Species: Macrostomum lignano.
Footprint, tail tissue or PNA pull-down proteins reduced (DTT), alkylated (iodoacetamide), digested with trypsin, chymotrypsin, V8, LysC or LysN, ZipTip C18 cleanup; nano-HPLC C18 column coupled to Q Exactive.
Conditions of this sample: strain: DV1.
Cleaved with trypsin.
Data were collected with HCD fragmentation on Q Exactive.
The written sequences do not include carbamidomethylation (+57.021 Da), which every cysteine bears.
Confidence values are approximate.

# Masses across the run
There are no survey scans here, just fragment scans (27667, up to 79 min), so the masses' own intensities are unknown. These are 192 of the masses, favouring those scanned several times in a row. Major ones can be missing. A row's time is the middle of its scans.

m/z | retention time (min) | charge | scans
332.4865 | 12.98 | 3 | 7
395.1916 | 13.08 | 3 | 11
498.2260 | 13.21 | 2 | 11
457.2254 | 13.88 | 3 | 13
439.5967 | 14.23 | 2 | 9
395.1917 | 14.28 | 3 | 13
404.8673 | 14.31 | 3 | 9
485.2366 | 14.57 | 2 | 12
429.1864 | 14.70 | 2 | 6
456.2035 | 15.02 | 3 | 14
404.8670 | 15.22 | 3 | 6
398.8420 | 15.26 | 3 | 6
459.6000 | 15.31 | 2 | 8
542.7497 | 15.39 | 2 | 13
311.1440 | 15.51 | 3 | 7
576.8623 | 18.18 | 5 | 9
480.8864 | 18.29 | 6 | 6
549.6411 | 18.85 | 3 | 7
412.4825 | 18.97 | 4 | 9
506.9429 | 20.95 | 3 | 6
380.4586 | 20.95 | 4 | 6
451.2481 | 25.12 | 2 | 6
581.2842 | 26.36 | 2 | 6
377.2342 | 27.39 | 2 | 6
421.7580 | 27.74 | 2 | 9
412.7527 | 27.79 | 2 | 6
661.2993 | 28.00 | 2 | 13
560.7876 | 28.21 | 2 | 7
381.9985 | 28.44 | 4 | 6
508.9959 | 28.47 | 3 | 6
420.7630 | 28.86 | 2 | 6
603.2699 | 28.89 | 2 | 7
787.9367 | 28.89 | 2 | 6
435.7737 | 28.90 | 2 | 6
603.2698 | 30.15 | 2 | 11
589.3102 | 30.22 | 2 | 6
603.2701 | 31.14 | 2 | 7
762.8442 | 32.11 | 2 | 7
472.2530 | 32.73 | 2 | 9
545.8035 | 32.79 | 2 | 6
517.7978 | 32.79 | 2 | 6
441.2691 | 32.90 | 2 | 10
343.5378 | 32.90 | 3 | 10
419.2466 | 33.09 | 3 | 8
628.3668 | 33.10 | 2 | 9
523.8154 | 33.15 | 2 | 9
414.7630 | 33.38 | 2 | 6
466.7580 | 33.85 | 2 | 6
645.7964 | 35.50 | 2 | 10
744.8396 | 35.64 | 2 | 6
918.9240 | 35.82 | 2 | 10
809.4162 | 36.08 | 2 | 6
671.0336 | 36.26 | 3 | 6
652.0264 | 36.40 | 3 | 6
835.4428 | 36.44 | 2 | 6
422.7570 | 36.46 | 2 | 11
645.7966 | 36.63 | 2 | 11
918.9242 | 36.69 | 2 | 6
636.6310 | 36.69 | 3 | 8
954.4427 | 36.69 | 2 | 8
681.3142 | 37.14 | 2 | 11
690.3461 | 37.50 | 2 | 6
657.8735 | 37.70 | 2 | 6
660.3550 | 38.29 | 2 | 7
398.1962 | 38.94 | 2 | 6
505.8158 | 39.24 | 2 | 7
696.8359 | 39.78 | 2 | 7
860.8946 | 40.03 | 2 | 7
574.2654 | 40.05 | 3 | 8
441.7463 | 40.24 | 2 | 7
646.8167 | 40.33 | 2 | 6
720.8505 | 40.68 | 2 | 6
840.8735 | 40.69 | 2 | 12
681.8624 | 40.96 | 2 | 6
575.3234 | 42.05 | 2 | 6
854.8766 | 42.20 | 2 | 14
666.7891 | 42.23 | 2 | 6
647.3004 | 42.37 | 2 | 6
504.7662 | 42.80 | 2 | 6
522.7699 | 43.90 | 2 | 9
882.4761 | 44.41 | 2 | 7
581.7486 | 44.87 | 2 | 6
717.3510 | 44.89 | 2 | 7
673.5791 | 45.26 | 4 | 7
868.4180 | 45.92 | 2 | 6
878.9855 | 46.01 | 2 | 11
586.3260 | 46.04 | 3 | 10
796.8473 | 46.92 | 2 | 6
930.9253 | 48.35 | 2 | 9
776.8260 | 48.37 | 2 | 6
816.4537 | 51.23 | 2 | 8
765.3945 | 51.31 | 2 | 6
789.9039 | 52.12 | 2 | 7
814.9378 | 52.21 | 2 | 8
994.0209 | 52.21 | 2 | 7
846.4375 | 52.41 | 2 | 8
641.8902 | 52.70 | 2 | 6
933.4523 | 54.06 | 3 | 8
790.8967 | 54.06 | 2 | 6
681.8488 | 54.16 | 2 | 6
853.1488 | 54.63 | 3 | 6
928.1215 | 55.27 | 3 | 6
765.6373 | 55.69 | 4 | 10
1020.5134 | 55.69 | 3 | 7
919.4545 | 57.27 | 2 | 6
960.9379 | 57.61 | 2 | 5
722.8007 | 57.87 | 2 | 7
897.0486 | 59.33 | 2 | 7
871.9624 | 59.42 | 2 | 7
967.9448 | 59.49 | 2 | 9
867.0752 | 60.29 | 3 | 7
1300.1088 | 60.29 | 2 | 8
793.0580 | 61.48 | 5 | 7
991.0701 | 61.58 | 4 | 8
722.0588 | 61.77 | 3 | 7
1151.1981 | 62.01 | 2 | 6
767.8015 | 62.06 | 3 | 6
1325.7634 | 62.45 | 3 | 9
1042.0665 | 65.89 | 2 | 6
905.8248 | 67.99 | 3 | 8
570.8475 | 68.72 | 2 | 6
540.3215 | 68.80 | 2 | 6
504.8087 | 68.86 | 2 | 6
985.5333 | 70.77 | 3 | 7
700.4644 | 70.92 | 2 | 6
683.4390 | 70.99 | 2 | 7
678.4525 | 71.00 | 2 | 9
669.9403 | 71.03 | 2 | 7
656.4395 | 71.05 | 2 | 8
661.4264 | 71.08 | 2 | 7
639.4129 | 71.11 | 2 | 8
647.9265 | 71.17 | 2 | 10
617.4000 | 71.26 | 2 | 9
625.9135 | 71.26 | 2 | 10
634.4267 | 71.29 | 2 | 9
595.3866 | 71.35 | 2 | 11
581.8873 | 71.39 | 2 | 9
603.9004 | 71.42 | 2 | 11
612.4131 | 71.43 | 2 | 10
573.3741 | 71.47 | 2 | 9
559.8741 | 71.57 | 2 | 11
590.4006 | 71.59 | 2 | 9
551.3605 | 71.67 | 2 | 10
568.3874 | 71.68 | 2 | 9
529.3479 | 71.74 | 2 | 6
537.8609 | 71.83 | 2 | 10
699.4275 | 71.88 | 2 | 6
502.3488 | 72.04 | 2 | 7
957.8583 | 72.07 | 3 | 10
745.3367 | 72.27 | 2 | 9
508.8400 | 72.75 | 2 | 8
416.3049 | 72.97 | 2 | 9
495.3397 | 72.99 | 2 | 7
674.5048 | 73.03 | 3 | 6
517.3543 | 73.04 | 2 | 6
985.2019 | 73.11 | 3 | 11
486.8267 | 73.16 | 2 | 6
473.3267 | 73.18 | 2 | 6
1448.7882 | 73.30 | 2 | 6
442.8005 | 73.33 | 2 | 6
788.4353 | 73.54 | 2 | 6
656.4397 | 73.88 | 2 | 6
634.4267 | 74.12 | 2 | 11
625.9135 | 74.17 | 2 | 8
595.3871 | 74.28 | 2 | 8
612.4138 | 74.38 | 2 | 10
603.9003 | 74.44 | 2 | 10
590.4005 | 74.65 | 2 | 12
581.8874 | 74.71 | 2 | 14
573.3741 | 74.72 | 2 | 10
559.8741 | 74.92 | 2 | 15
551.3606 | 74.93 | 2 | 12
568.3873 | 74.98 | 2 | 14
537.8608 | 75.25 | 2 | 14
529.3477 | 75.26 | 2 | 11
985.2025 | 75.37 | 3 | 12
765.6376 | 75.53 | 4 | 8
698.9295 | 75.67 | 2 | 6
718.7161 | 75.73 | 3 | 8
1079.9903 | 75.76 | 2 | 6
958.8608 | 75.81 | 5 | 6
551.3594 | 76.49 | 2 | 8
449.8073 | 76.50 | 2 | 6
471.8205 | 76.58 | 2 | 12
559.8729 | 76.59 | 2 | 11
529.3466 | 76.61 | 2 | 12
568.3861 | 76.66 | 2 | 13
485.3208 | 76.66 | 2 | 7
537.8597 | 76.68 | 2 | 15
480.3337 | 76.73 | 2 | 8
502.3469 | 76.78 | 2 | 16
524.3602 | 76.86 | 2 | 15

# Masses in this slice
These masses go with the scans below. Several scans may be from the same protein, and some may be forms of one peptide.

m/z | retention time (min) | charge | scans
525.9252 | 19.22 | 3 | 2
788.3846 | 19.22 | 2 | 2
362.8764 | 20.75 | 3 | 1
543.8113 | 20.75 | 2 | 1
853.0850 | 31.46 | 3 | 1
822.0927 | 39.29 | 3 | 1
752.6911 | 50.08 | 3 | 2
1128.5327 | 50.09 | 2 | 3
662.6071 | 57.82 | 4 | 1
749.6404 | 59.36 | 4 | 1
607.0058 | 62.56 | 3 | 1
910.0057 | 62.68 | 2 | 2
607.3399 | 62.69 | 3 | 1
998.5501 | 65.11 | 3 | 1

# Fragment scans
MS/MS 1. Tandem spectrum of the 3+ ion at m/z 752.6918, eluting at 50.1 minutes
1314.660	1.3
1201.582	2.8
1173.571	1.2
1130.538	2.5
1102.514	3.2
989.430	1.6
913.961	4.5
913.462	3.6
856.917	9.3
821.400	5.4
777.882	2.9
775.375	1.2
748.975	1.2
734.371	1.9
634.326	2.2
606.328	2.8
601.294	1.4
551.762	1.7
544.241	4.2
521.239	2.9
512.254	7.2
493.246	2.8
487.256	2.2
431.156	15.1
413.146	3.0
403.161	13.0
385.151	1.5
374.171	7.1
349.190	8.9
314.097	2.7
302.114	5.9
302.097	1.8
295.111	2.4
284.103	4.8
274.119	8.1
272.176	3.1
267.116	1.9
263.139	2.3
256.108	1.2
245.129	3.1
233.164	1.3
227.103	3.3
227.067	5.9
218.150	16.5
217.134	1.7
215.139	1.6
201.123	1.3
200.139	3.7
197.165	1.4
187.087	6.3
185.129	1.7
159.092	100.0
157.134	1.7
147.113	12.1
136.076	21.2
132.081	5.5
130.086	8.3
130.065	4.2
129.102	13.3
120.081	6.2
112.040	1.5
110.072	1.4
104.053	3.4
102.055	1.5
Interpretation: [Acetyl]-SDWLASSGVSNRDDLVYMAK, probability 90%
Source protein: 14-3-3 domain-containing protein (BOX15_Mlig010039g1, A0A267DBP9)
Fragment matches: 147.11 [y1]; 218.15 [y2]; 349.19 [y3]; 512.25 [y4]; 734.37 [y13²⁺]; 777.88 [y14²⁺]; 821.40 [y15²⁺]; 856.92 [y16²⁺]; 913.46 [y17²⁺]; 431.16 [b3]; 544.24 [b4]; 129.10 [y1-H2O]; 130.09 [y1-NH3]; 200.14 [y2-H2O]; 201.12 [y2-NH3]; 227.07 [b2-H2O]; 413.15 [b3-H2O]; 102.06 [a1]; 403.16 [a3]; 157.13 [internal LA-CO]; 185.13 [internal LA]; 263.14 [internal VY]; 267.12 [internal YM-CO]; 274.12 [internal DW-CO]; 295.11 [internal YM]; 302.11 [internal DW]; 104.05 [imm M]; 136.08 [imm Y]; 159.09 [imm W]; 913.96 [y17²⁺ iso1]

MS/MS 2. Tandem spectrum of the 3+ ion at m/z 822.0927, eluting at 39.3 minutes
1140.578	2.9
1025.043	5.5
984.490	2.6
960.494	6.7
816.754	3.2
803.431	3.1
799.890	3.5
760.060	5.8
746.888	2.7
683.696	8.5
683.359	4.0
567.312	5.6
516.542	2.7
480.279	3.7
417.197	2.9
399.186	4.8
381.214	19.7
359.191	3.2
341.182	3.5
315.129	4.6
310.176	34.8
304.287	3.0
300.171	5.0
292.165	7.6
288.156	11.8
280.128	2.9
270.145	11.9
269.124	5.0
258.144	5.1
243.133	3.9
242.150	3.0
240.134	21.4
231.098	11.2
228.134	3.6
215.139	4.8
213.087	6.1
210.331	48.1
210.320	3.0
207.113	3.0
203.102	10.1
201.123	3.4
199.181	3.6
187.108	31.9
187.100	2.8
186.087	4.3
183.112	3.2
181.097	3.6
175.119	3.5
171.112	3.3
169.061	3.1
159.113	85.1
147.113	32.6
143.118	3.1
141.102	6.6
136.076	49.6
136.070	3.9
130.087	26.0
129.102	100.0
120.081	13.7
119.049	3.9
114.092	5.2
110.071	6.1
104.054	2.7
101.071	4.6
Interpretation: SVTEKGQELGNEERNLLSVAYK, probability 99%
Source protein: 14-3-3 domain-containing protein (BOX15_Mlig010039g1, A0A267DBP9)
Fragment matches: 147.11 [y1]; 310.18 [y2]; 381.21 [y3]; 480.28 [y4]; 567.31 [y5]; 746.89 [y13²⁺]; 803.43 [y14²⁺]; 960.49 [y17²⁺]; 760.06 [y20³⁺]; 187.11 [b2]; 288.16 [b3]; 417.20 [b4]; 129.10 [y1-H2O]; 130.09 [y1-NH3]; 292.17 [y2-H2O]; 270.15 [b3-H2O]; 399.19 [b4-H2O]; 984.49 [b18-NH3²⁺]; 159.11 [a2]; 143.12 [internal LG-CO]; 171.11 [internal LG]; 183.11 [internal VT-H2O]; 186.09 [internal GQ]; 201.12 [internal VT]; 203.10 [internal TE-CO]; 213.09 [internal TE-H2O]; 215.14 [internal EL-CO]; 228.13 [internal NL]; 231.10 [internal TE]; 240.13 [internal EK-H2O]; 243.13 [internal EL]; 258.14 [internal EK]; 315.13 [internal GQE]; 341.18 [internal TEK-H2O]; 359.19 [internal TEK]; 101.07 [imm Q]; 136.08 [imm Y]

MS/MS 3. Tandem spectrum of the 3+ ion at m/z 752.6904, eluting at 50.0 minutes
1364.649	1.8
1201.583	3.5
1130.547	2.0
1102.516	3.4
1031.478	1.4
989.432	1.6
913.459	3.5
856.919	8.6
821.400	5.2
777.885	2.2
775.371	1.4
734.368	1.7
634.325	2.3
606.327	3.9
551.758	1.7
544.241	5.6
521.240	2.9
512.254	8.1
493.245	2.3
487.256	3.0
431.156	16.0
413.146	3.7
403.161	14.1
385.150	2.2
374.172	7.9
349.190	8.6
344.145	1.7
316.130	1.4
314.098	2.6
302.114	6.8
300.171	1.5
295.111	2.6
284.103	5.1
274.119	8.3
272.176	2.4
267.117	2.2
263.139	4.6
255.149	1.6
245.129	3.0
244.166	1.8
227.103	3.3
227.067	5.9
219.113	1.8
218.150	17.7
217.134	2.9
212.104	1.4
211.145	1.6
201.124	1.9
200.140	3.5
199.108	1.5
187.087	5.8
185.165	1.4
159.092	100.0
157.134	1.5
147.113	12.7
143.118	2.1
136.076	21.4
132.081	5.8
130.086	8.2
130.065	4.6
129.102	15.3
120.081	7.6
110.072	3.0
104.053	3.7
The same precursor as scan 1 and at about the same time. Recurring here: that scan's y2, y3, y4, y13²⁺, y14²⁺, y15²⁺, y16²⁺ and y17²⁺.
Interpretation: [Acetyl]-SDWLASSGVSNRDDLVYMAK, probability 90%
Source protein: 14-3-3 domain-containing protein (BOX15_Mlig010039g1, A0A267DBP9)
Fragment matches: 147.11 [y1]; 218.15 [y2]; 349.19 [y3]; 512.25 [y4]; 734.37 [y13²⁺]; 777.89 [y14²⁺]; 821.40 [y15²⁺]; 856.92 [y16²⁺]; 913.46 [y17²⁺]; 431.16 [b3]; 544.24 [b4]; 129.10 [y1-H2O]; 130.09 [y1-NH3]; 200.14 [y2-H2O]; 201.12 [y2-NH3]; 227.07 [b2-H2O]; 413.15 [b3-H2O]; 403.16 [a3]; 263.14 [internal VY]; 267.12 [internal YM-CO]; 272.18 [internal WL-CO]; 274.12 [internal DW-CO]; 295.11 [internal YM]; 300.17 [internal WL]; 302.11 [internal DW]; 344.15 [internal DDL]; 104.05 [imm M]; 136.08 [imm Y]; 159.09 [imm W]

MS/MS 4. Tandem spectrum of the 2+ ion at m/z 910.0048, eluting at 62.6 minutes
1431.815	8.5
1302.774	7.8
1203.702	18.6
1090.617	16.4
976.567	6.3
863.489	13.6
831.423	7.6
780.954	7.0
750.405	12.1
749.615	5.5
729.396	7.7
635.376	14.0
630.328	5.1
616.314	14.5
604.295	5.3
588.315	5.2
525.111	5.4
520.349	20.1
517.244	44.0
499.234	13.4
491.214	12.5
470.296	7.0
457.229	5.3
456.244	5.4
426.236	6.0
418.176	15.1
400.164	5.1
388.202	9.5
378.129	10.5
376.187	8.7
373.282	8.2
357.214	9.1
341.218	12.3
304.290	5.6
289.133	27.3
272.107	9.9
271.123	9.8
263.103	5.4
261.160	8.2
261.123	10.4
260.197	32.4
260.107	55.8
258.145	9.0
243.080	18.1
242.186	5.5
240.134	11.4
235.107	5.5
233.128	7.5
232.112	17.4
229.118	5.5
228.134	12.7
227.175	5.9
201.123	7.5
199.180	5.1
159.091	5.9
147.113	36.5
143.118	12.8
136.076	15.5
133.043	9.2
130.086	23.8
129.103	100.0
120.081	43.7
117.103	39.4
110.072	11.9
Interpretation: VCKEVLNLLDDFLIK, probability 99%
Source protein: 14-3-3 domain-containing protein (BOX15_Mlig010039g1, A0A267DBP9)
Fragment matches: 147.11 [y1]; 260.20 [y2]; 373.28 [y3]; 520.35 [y4]; 635.38 [y5]; 750.41 [y6]; 863.49 [y7]; 976.57 [y8]; 1090.62 [y9]; 1203.70 [y10]; 1302.77 [y11]; 1431.82 [y12]; 260.11 [b2]; 388.20 [b3]; 517.24 [b4]; 616.31 [b5]; 729.40 [b6]; 129.10 [y1-H2O]; 130.09 [y1-NH3]; 242.19 [y2-H2O]; 499.23 [b4-H2O]; 232.11 [a2]; 588.32 [a5]; 199.18 [internal LL-CO]; 201.12 [internal EV-CO]; 227.18 [internal LL]; 228.13 [internal LN]; 229.12 [internal EV]; 235.11 [internal DF-CO]; 240.13 [internal KE-H2O]; 258.15 [internal KE]; 261.16 [internal FL]; 263.10 [internal DF]; 289.13 [internal CK]; 341.22 [internal LNL]; 357.21 [internal KEV]; 376.19 [internal DFL]; 378.13 [internal DDF]; 400.16 [internal CKE-H2O]; 418.18 [internal CKE]; 456.24 [internal EVLN]; 457.23 [internal LLDD]; 470.30 [internal KEVL]; 491.21 [internal LDDF]; 120.08 [imm F]; 133.04 [imm C(cam)]

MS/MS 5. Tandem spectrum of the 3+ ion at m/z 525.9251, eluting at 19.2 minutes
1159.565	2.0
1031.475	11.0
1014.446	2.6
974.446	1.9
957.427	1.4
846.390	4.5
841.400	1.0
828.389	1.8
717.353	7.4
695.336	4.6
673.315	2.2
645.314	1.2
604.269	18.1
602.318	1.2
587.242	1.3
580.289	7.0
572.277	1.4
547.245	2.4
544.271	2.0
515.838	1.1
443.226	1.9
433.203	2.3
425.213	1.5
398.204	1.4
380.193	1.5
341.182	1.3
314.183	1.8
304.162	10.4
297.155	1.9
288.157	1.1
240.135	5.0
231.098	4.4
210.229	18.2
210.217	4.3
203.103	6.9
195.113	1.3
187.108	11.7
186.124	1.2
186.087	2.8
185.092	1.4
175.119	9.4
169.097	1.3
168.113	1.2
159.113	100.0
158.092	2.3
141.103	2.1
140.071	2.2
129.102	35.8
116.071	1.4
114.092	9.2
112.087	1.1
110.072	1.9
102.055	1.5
Interpretation: SVTEKGQELGNEER, probability 99%
Source protein: 14-3-3 domain-containing protein (BOX15_Mlig010039g1, A0A267DBP9)
Fragment matches: 175.12 [y1]; 304.16 [y2]; 433.20 [y3]; 547.25 [y4]; 604.27 [y5]; 717.35 [y6]; 846.39 [y7]; 974.45 [y8]; 1031.48 [y9]; 1159.57 [y10]; 580.29 [y10²⁺]; 695.34 [y12²⁺]; 187.11 [b2]; 288.16 [b3]; 602.32 [b6]; 572.28 [b11²⁺]; 158.09 [y1-NH3]; 587.24 [y5-NH3]; 828.39 [y7-H2O]; 957.43 [y8-NH3]; 1014.45 [y9-NH3]; 169.10 [b2-H2O]; 841.40 [b8-H2O]; 159.11 [a2]; 186.09 [internal GQ]; 186.12 [internal KG]; 203.10 [internal TE-CO]; 231.10 [internal TE]; 314.18 [internal KGQ]; 443.23 [internal EKGQ]; 102.06 [imm E]; 112.09 [imm R-NH3]

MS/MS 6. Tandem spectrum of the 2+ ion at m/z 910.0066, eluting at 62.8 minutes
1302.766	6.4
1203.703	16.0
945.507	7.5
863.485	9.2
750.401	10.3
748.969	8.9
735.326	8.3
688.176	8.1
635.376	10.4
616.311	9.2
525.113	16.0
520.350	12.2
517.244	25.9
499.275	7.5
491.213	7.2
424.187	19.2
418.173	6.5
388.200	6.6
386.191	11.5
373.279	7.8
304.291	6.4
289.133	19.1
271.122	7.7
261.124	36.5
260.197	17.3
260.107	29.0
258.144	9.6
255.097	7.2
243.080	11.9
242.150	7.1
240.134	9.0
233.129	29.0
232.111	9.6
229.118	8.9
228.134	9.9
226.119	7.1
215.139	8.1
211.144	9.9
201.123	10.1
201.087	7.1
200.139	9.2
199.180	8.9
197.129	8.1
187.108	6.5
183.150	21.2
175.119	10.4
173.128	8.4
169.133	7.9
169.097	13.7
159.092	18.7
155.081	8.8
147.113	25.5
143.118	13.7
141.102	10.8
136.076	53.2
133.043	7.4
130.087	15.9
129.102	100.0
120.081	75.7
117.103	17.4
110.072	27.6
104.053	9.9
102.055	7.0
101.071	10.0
The same precursor as scan 4 and at about the same time. The peaks in common include scan 4's y2, y3, y4, y5, y6, y7, y10 and y11.
Interpretation: VCKEVLNLLDDFLIK, probability 99%
Source protein: 14-3-3 domain-containing protein (BOX15_Mlig010039g1, A0A267DBP9)
Fragment matches: 147.11 [y1]; 260.20 [y2]; 373.28 [y3]; 520.35 [y4]; 635.38 [y5]; 750.40 [y6]; 863.49 [y7]; 1203.70 [y10]; 1302.77 [y11]; 260.11 [b2]; 388.20 [b3]; 517.24 [b4]; 616.31 [b5]; 129.10 [y1-H2O]; 130.09 [y1-NH3]; 232.11 [a2]; 418.17 [internal CKE]; 491.21 [internal LDDF]; 102.06 [imm E]; 120.08 [imm F]; 133.04 [imm C(cam)]

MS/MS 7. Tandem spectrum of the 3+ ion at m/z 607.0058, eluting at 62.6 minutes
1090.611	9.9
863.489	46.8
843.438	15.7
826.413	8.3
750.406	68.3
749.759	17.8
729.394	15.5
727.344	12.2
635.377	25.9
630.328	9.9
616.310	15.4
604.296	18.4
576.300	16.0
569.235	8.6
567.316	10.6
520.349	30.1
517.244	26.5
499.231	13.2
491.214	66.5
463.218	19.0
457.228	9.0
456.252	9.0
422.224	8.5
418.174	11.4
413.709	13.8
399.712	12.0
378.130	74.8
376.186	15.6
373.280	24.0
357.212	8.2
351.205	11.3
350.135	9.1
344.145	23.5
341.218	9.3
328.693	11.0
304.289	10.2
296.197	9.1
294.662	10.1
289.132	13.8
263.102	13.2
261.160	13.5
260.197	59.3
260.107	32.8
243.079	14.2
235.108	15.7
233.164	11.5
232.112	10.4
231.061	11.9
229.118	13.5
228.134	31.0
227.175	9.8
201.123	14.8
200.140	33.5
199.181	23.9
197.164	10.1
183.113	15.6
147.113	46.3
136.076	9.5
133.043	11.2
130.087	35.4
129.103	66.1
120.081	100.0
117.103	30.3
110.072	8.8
The same neutral mass as scan 4, at another charge and at about the same time. Shared peaks include scan 4's y1, y2, y3, y4, y5, y6, y7 and y9.
Interpretation: VCKEVLNLLDDFLIK, probability 99%
Source protein: 14-3-3 domain-containing protein (BOX15_Mlig010039g1, A0A267DBP9)
Fragment matches: 147.11 [y1]; 260.20 [y2]; 373.28 [y3]; 520.35 [y4]; 635.38 [y5]; 750.41 [y6]; 863.49 [y7]; 1090.61 [y9]; 260.11 [b2]; 517.24 [b4]; 616.31 [b5]; 729.39 [b6]; 843.44 [b7]; 422.22 [b7²⁺]; 129.10 [y1-H2O]; 130.09 [y1-NH3]; 499.23 [b4-H2O]; 826.41 [b7-NH3]; 413.71 [b7-NH3²⁺]; 232.11 [a2]; 199.18 [internal LL-CO]; 200.14 [internal LN-CO]; 201.12 [internal EV-CO]; 227.18 [internal LL]; 228.13 [internal LN]; 229.12 [internal EV]; 231.06 [internal DD]; 233.16 [internal FL-CO]; 235.11 [internal DF-CO]; 261.16 [internal FL]; 263.10 [internal DF]; 289.13 [internal CK]; 341.22 [internal LNL]; 344.15 [internal LDD]; 357.21 [internal KEV]; 376.19 [internal DFL]; 378.13 [internal DDF]; 418.17 [internal CKE]; 457.23 [internal LLDD]; 491.21 [internal LDDF]; 120.08 [imm F]; 133.04 [imm C(cam)]

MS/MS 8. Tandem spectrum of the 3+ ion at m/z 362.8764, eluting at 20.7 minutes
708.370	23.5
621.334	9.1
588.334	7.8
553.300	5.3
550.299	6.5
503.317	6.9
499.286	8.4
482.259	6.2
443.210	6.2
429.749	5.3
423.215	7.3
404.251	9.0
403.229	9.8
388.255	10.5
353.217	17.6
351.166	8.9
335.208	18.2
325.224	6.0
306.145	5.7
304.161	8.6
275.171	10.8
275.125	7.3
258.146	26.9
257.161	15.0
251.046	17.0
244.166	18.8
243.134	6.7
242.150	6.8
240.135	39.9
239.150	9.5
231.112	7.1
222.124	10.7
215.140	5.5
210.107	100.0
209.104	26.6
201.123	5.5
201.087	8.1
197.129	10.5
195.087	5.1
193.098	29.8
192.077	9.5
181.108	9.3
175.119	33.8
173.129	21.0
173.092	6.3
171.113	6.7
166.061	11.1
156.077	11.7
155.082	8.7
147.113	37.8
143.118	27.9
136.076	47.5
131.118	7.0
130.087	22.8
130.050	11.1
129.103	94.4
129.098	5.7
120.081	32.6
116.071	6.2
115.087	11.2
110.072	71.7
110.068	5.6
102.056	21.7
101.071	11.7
Interpretation: QKIEAELQK, probability 99%
Source protein: 14-3-3 domain-containing protein (BOX15_Mlig010039g1, A0A267DBP9)
Fragment matches: 147.11 [y1]; 275.17 [y2]; 388.26 [y3]; 588.33 [y5]; 257.16 [b2]; 499.29 [b4]; 129.10 [y1-H2O]; 130.09 [y1-NH3]; 258.15 [y2-NH3]; 239.15 [b2-H2O]; 240.14 [b2-NH3]; 353.22 [b3-NH3]; 482.26 [b4-NH3]; 553.30 [b5-NH3]; 101.07 [a1]; 443.21 [internal IEAE]; 102.06 [imm E]

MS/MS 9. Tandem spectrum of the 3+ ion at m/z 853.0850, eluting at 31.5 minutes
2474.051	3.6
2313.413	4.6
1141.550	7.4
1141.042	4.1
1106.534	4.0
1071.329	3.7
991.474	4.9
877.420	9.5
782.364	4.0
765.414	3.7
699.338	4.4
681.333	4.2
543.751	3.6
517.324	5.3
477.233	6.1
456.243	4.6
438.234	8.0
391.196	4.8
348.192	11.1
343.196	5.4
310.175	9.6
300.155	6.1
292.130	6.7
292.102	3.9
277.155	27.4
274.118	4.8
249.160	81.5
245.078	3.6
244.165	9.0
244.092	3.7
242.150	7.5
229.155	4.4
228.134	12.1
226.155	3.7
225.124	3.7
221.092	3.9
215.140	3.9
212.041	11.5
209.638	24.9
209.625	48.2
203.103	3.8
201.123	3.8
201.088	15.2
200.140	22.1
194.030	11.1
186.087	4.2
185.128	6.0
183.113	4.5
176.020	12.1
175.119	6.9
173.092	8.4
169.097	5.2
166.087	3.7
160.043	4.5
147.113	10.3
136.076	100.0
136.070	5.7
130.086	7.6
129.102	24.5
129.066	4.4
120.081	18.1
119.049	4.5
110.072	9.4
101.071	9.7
Interpretation: YLAEVATGDERKDVIDQSEGAYK, probability 90%
Source protein: 14-3-3 domain-containing protein (BOX15_Mlig010039g1, A0A267DBP9)
Fragment matches: 147.11 [y1]; 310.18 [y2]; 438.23 [y4]; 782.36 [y7]; 991.47 [y18²⁺]; 1141.04 [y21²⁺]; 277.16 [b2]; 348.19 [b3]; 477.23 [b4]; 129.10 [y1-H2O]; 130.09 [y1-NH3]; 249.16 [a2]; 292.13 [internal GAY]; 300.16 [internal AEV]; 343.20 [internal KDV]; 456.24 [internal VIDQ]; 101.07 [imm Q]; 136.08 [imm Y]; 1141.55 [y21²⁺ iso1]

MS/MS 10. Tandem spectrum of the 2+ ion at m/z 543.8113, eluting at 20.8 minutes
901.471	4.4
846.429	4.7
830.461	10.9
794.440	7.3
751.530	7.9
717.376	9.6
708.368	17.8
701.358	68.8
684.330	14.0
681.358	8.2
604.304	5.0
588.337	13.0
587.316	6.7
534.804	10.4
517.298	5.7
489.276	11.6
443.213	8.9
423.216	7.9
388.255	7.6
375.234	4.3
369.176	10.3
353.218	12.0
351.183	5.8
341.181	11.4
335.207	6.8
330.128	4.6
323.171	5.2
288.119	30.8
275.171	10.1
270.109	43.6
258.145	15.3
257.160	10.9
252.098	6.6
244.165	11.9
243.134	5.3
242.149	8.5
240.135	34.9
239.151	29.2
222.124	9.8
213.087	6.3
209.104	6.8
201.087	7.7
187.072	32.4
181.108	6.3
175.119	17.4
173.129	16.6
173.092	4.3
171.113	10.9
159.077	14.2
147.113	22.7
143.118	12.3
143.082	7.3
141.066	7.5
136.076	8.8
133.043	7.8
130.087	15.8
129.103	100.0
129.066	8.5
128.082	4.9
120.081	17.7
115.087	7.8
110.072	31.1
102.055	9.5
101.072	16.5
Same neutral mass as scan 8, at another charge and at about the same time. Recurring here: that scan's b2, y1, y2, y3 and y5.
Interpretation: QKIEAELQK, probability 99%
Source protein: 14-3-3 domain-containing protein (BOX15_Mlig010039g1, A0A267DBP9)
Fragment matches: 147.11 [y1]; 275.17 [y2]; 388.26 [y3]; 517.30 [y4]; 588.34 [y5]; 717.38 [y6]; 830.46 [y7]; 257.16 [b2]; 129.10 [y1-H2O]; 130.09 [y1-NH3]; 258.15 [y2-NH3]; 239.15 [b2-H2O]; 240.14 [b2-NH3]; 353.22 [b3-NH3]; 681.36 [b6-H2O]; 341.18 [b6-H2O²⁺]; 794.44 [b7-H2O]; 101.07 [a1]; 534.80 [precursor-H2O²⁺]; 330.13 [internal EAE]; 443.21 [internal IEAE]; 102.06 [imm E]

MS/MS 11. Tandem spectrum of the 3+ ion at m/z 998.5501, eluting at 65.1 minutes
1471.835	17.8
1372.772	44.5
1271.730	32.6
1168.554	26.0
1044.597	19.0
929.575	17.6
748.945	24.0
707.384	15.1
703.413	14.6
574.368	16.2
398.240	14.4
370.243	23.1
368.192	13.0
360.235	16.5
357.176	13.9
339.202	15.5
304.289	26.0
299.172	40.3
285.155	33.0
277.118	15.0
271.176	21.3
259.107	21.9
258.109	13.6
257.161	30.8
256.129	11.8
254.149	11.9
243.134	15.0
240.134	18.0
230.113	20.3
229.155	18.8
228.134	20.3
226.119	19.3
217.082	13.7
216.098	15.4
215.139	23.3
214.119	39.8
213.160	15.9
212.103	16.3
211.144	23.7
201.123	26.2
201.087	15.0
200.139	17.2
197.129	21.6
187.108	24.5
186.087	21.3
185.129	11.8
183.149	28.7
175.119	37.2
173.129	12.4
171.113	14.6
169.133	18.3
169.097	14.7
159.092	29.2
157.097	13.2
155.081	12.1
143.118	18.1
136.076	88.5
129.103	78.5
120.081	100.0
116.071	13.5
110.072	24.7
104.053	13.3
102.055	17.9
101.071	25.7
Interpretation: VGGALTSSVTQTGSYLVTGGLDLLETLGKR, probability 90%
Source protein: TPR_REGION domain-containing protein (A0A1I8IM91)
Fragment matches: 175.12 [y1]; 360.24 [y3]; 574.37 [y5]; 703.41 [y6]; 929.58 [y8]; 1044.60 [y9]; 1271.73 [y12]; 1372.77 [y13]; 1471.84 [y14]; 157.10 [b2]; 214.12 [b3]; 285.16 [b4]; 398.24 [b5]; 129.10 [a2]; 257.16 [a4]; 370.24 [a5]; 186.09 [internal GGA]; 216.10 [internal TGG]; 228.13 [internal GGL]; 299.17 [internal GGAL]; 101.07 [imm Q]; 102.06 [imm E]; 136.08 [imm Y]

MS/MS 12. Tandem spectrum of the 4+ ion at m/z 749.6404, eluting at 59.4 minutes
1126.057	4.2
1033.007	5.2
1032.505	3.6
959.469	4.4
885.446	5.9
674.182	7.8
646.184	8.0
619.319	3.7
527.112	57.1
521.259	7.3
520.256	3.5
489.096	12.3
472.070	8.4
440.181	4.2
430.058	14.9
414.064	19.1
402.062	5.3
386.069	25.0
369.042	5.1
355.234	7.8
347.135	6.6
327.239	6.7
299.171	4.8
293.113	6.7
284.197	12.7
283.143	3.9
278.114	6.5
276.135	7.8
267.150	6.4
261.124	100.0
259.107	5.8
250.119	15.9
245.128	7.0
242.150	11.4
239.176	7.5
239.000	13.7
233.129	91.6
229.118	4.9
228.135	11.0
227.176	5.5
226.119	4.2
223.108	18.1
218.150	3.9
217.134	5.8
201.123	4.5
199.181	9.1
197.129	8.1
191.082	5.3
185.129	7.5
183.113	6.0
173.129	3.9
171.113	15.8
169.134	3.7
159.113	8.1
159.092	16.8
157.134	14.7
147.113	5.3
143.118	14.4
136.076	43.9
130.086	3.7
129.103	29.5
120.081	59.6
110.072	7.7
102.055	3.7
Interpretation: LGLALNYSVFFYEIKSESDKACQLAK picked at isotope +1, probability 90%
Source protein: 14-3-3 domain-containing protein (BOX15_Mlig010039g1, A0A267DBP9)
Fragment matches: 147.11 [y1]; 218.15 [y2]; 619.32 [y5]; 885.45 [y15²⁺]; 1032.51 [y17²⁺]; 171.11 [b2]; 284.20 [b3]; 355.23 [b4]; 129.10 [y1-H2O]; 130.09 [y1-NH3]; 201.12 [y2-NH3]; 143.12 [a2]; 327.24 [a4]; 242.15 [internal GLA]; 299.17 [internal ALN]; 440.18 [internal FYE]; 102.06 [imm E]; 120.08 [imm F]; 136.08 [imm Y]; 1033.01 [y17²⁺ iso1]

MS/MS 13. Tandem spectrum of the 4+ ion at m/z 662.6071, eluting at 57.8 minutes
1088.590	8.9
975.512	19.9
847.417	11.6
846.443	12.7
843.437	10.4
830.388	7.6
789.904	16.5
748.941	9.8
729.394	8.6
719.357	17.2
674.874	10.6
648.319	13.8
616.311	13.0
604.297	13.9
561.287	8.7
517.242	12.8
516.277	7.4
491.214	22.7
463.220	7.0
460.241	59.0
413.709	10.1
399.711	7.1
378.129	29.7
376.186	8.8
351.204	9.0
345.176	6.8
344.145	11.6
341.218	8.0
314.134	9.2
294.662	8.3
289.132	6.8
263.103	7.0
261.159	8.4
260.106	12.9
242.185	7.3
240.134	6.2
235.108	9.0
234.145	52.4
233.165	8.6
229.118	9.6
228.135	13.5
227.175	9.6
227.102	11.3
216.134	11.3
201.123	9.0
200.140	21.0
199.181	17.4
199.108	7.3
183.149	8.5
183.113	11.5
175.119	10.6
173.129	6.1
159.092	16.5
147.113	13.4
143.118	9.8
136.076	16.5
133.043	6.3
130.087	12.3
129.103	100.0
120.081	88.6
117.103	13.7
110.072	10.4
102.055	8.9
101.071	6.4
Against scan 6, this peptide measures about 828.40 Da heavier. The peaks in common include scan 6's b2, b4, b5 and y1. Moved by the same mass: that scan's y2 to 1088.59 (y10 here).
Interpretation: VCKEVLNLLDDFLIKQASTPESK, probability 99%
Source protein: 14-3-3 domain-containing protein (BOX15_Mlig010039g1, A0A267DBP9)
Fragment matches: 147.11 [y1]; 234.15 [y2]; 460.24 [y4]; 561.29 [y5]; 648.32 [y6]; 719.36 [y7]; 847.42 [y8]; 975.51 [y9]; 1088.59 [y10]; 674.87 [y12²⁺]; 789.90 [y14²⁺]; 846.44 [y15²⁺]; 260.11 [b2]; 517.24 [b4]; 616.31 [b5]; 729.39 [b6]; 843.44 [b7]; 129.10 [y1-H2O]; 130.09 [y1-NH3]; 216.13 [y2-H2O]; 345.18 [y3-H2O]; 830.39 [y8-NH3]; 413.71 [b7-NH3²⁺]; 199.11 [internal TP]; 199.18 [internal LL-CO]; 200.14 [internal LN-CO]; 201.12 [internal EV-CO]; 227.10 [internal PE]; 227.18 [internal LL]; 228.14 [internal LN]; 229.12 [internal EV]; 233.17 [internal FL-CO]; 235.11 [internal DF-CO]; 242.19 [internal IK]; 261.16 [internal FL]; 263.10 [internal DF]; 289.13 [internal CK]; 314.13 [internal PES]; 341.22 [internal LNL]; 344.15 [internal LDD]; 376.19 [internal DFL]; 378.13 [internal DDF]; 491.21 [internal LDDF]; 101.07 [imm Q]; 102.06 [imm E]; 120.08 [imm F]; 133.04 [imm C(cam)]

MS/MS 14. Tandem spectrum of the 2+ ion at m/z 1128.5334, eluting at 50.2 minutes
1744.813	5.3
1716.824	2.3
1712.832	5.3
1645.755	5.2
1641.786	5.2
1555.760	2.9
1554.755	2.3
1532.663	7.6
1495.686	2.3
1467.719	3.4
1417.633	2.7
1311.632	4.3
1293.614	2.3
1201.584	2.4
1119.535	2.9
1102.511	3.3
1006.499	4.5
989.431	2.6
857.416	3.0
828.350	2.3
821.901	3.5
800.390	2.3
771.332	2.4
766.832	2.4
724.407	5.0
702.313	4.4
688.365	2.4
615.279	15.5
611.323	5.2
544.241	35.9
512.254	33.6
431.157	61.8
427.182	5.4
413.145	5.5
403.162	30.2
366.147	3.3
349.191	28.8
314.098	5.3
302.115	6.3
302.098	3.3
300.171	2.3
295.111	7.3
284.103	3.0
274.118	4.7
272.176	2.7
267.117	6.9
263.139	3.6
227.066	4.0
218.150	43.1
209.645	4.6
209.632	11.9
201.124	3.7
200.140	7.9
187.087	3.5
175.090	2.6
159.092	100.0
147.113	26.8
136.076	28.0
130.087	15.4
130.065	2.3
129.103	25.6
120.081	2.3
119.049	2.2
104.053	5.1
The same neutral mass as scan 1, at another charge and at about the same time. Recurring here: that scan's b3, b4, y1, y2, y3 and y4.
Interpretation: [Acetyl]-SDWLASSGVSNRDDLVYMAK, probability 99%
Source protein: 14-3-3 domain-containing protein (BOX15_Mlig010039g1, A0A267DBP9)
Fragment matches: 147.11 [y1]; 218.15 [y2]; 349.19 [y3]; 512.25 [y4]; 611.32 [y5]; 724.41 [y6]; 1311.63 [y11]; 1467.72 [y13]; 1554.76 [y14]; 1641.79 [y15]; 1712.83 [y16]; 1006.50 [y18²⁺]; 431.16 [b3]; 544.24 [b4]; 615.28 [b5]; 702.31 [b6]; 1417.63 [b13]; 1532.66 [b14]; 766.83 [b14²⁺]; 1645.76 [b15]; 1744.81 [b16]; 129.10 [y1-H2O]; 130.09 [y1-NH3]; 200.14 [y2-H2O]; 201.12 [y2-NH3]; 227.07 [b2-H2O]; 413.15 [b3-H2O]; 771.33 [b7-H2O]; 828.35 [b8-H2O]; 403.16 [a3]; 1716.82 [a16]; 1119.54 [precursor-H2O²⁺]; 263.14 [internal VY]; 267.12 [internal YM-CO]; 272.18 [internal WL-CO]; 274.12 [internal DW-CO]; 295.11 [internal YM]; 300.17 [internal WL]; 302.12 [internal DW]; 366.15 [internal YMA]; 104.05 [imm M]; 136.08 [imm Y]; 159.09 [imm W]; 1555.76 [y14 iso1]

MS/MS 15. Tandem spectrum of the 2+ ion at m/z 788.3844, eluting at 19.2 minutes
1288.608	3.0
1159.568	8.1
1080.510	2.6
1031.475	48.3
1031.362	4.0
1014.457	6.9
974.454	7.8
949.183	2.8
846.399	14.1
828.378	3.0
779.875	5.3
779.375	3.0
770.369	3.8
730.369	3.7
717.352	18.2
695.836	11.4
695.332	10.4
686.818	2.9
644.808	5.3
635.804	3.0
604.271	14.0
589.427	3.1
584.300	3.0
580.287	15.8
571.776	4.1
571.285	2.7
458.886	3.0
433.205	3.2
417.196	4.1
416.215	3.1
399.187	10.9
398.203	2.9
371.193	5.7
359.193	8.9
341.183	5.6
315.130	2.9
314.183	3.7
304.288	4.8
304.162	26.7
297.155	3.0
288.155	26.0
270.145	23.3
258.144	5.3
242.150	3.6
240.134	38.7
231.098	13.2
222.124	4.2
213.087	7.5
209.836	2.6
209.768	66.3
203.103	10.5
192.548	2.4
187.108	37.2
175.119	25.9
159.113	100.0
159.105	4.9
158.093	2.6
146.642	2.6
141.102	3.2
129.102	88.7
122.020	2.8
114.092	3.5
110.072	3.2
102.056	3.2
The same neutral mass as scan 5, in a different charge state and at about the same time. The peaks in common include scan 5's y5, y6, y7, y8, y9, y10, y10²⁺ and y12²⁺.
Interpretation: SVTEKGQELGNEER, probability 99%
Source protein: 14-3-3 domain-containing protein (BOX15_Mlig010039g1, A0A267DBP9)
Fragment matches: 175.12 [y1]; 304.16 [y2]; 433.21 [y3]; 604.27 [y5]; 717.35 [y6]; 846.40 [y7]; 974.45 [y8]; 1031.48 [y9]; 1159.57 [y10]; 580.29 [y10²⁺]; 1288.61 [y11]; 644.81 [y11²⁺]; 695.33 [y12²⁺]; 187.11 [b2]; 288.16 [b3]; 417.20 [b4]; 730.37 [b7]; 158.09 [y1-NH3]; 828.38 [y7-H2O]; 1014.46 [y9-NH3]; 571.29 [y10-H2O²⁺]; 571.78 [y10-NH3²⁺]; 635.80 [y11-H2O²⁺]; 686.82 [y12-NH3²⁺]; 270.15 [b3-H2O]; 399.19 [b4-H2O]; 584.30 [b6-H2O]; 159.11 [a2]; 779.38 [precursor-H2O²⁺]; 779.88 [precursor-NH3²⁺]; 203.10 [internal TE-CO]; 213.09 [internal TE-H2O]; 231.10 [internal TE]; 240.13 [internal EK-H2O]; 258.14 [internal EK]; 314.18 [internal KGQ]; 315.13 [internal GQE]; 341.18 [internal TEK-H2O]; 359.19 [internal TEK]; 371.19 [internal QEL]; 416.22 [internal TEKG]; 102.06 [imm E]; 695.84 [y12²⁺ iso1]

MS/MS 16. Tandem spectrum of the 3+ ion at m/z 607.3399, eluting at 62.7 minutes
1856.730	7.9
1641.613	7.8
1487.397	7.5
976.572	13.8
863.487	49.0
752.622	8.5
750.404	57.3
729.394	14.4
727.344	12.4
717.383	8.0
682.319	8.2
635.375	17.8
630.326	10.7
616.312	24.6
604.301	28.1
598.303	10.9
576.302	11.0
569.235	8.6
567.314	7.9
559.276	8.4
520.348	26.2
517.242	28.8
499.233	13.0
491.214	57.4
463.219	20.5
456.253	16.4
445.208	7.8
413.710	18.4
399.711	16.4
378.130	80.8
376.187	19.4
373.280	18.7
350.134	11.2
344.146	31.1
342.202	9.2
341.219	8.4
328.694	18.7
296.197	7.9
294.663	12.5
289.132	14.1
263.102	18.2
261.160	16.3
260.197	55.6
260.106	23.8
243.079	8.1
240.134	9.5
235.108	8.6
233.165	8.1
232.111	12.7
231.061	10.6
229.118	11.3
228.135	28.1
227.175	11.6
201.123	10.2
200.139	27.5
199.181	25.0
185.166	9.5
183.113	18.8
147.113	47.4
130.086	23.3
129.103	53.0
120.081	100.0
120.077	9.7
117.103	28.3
Interpretation: VCKEVLNLLDDFLIK picked at isotope +1, probability 99%
Source protein: 14-3-3 domain-containing protein (BOX15_Mlig010039g1, A0A267DBP9)
Fragment matches: 147.11 [y1]; 260.20 [y2]; 373.28 [y3]; 520.35 [y4]; 635.38 [y5]; 750.40 [y6]; 863.49 [y7]; 976.57 [y8]; 260.11 [b2]; 517.24 [b4]; 616.31 [b5]; 729.39 [b6]; 129.10 [y1-H2O]; 130.09 [y1-NH3]; 499.23 [b4-H2O]; 598.30 [b5-H2O]; 413.71 [b7-NH3²⁺]; 232.11 [a2]; 199.18 [internal LL-CO]; 200.14 [internal LN-CO]; 201.12 [internal EV-CO]; 227.18 [internal LL]; 228.14 [internal LN]; 229.12 [internal EV]; 231.06 [internal DD]; 233.17 [internal FL-CO]; 235.11 [internal DF-CO]; 261.16 [internal FL]; 263.10 [internal DF]; 289.13 [internal CK]; 341.22 [internal LNL]; 342.20 [internal EVL]; 344.15 [internal LDD]; 376.19 [internal DFL]; 378.13 [internal DDF]; 491.21 [internal LDDF]; 120.08 [imm F]

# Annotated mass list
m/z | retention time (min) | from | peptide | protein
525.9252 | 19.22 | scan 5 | SVTEKGQELGNEER | 14-3-3 domain-containing protein (A0A267DBP9)
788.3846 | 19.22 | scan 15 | SVTEKGQELGNEER | 14-3-3 domain-containing protein (A0A267DBP9)
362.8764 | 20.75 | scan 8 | QKIEAELQK | 14-3-3 domain-containing protein (A0A267DBP9)
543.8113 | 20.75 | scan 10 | QKIEAELQK | 14-3-3 domain-containing protein (A0A267DBP9)
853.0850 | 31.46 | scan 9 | YLAEVATGDERKDVIDQSEGAYK | 14-3-3 domain-containing protein (A0A267DBP9)
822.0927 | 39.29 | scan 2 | SVTEKGQELGNEERNLLSVAYK | 14-3-3 domain-containing protein (A0A267DBP9)
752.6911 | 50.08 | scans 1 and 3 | [Acetyl]-SDWLASSGVSNRDDLVYMAK | 14-3-3 domain-containing protein (A0A267DBP9)
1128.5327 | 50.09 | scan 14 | [Acetyl]-SDWLASSGVSNRDDLVYMAK | 14-3-3 domain-containing protein (A0A267DBP9)
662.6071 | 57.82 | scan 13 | VCKEVLNLLDDFLIKQASTPESK | 14-3-3 domain-containing protein (A0A267DBP9)
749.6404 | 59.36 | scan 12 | LGLALNYSVFFYEIKSESDKACQLAK picked at isotope +1 | 14-3-3 domain-containing protein (A0A267DBP9)
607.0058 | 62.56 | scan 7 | VCKEVLNLLDDFLIK | 14-3-3 domain-containing protein (A0A267DBP9)
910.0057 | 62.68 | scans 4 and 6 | VCKEVLNLLDDFLIK | 14-3-3 domain-containing protein (A0A267DBP9)
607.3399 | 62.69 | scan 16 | VCKEVLNLLDDFLIK picked at isotope +1 | 14-3-3 domain-containing protein (A0A267DBP9)
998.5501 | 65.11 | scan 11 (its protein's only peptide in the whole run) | VGGALTSSVTQTGSYLVTGGLDLLETLGKR | TPR_REGION domain-containing protein (A0A1I8IM91) (rests on one peptide)

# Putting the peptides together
- Scans 1, 2, 3, 4, 5, 6, 7, 8, 9, 10, 12, 13, 14, 15 and 16: 8 peptides of 14-3-3 domain-containing protein (BOX15_Mlig010039g1, A0A267DBP9). These scans cover residues 2-21, 38-59, 94-125, 138-160 and 178-203 of its 251 residues.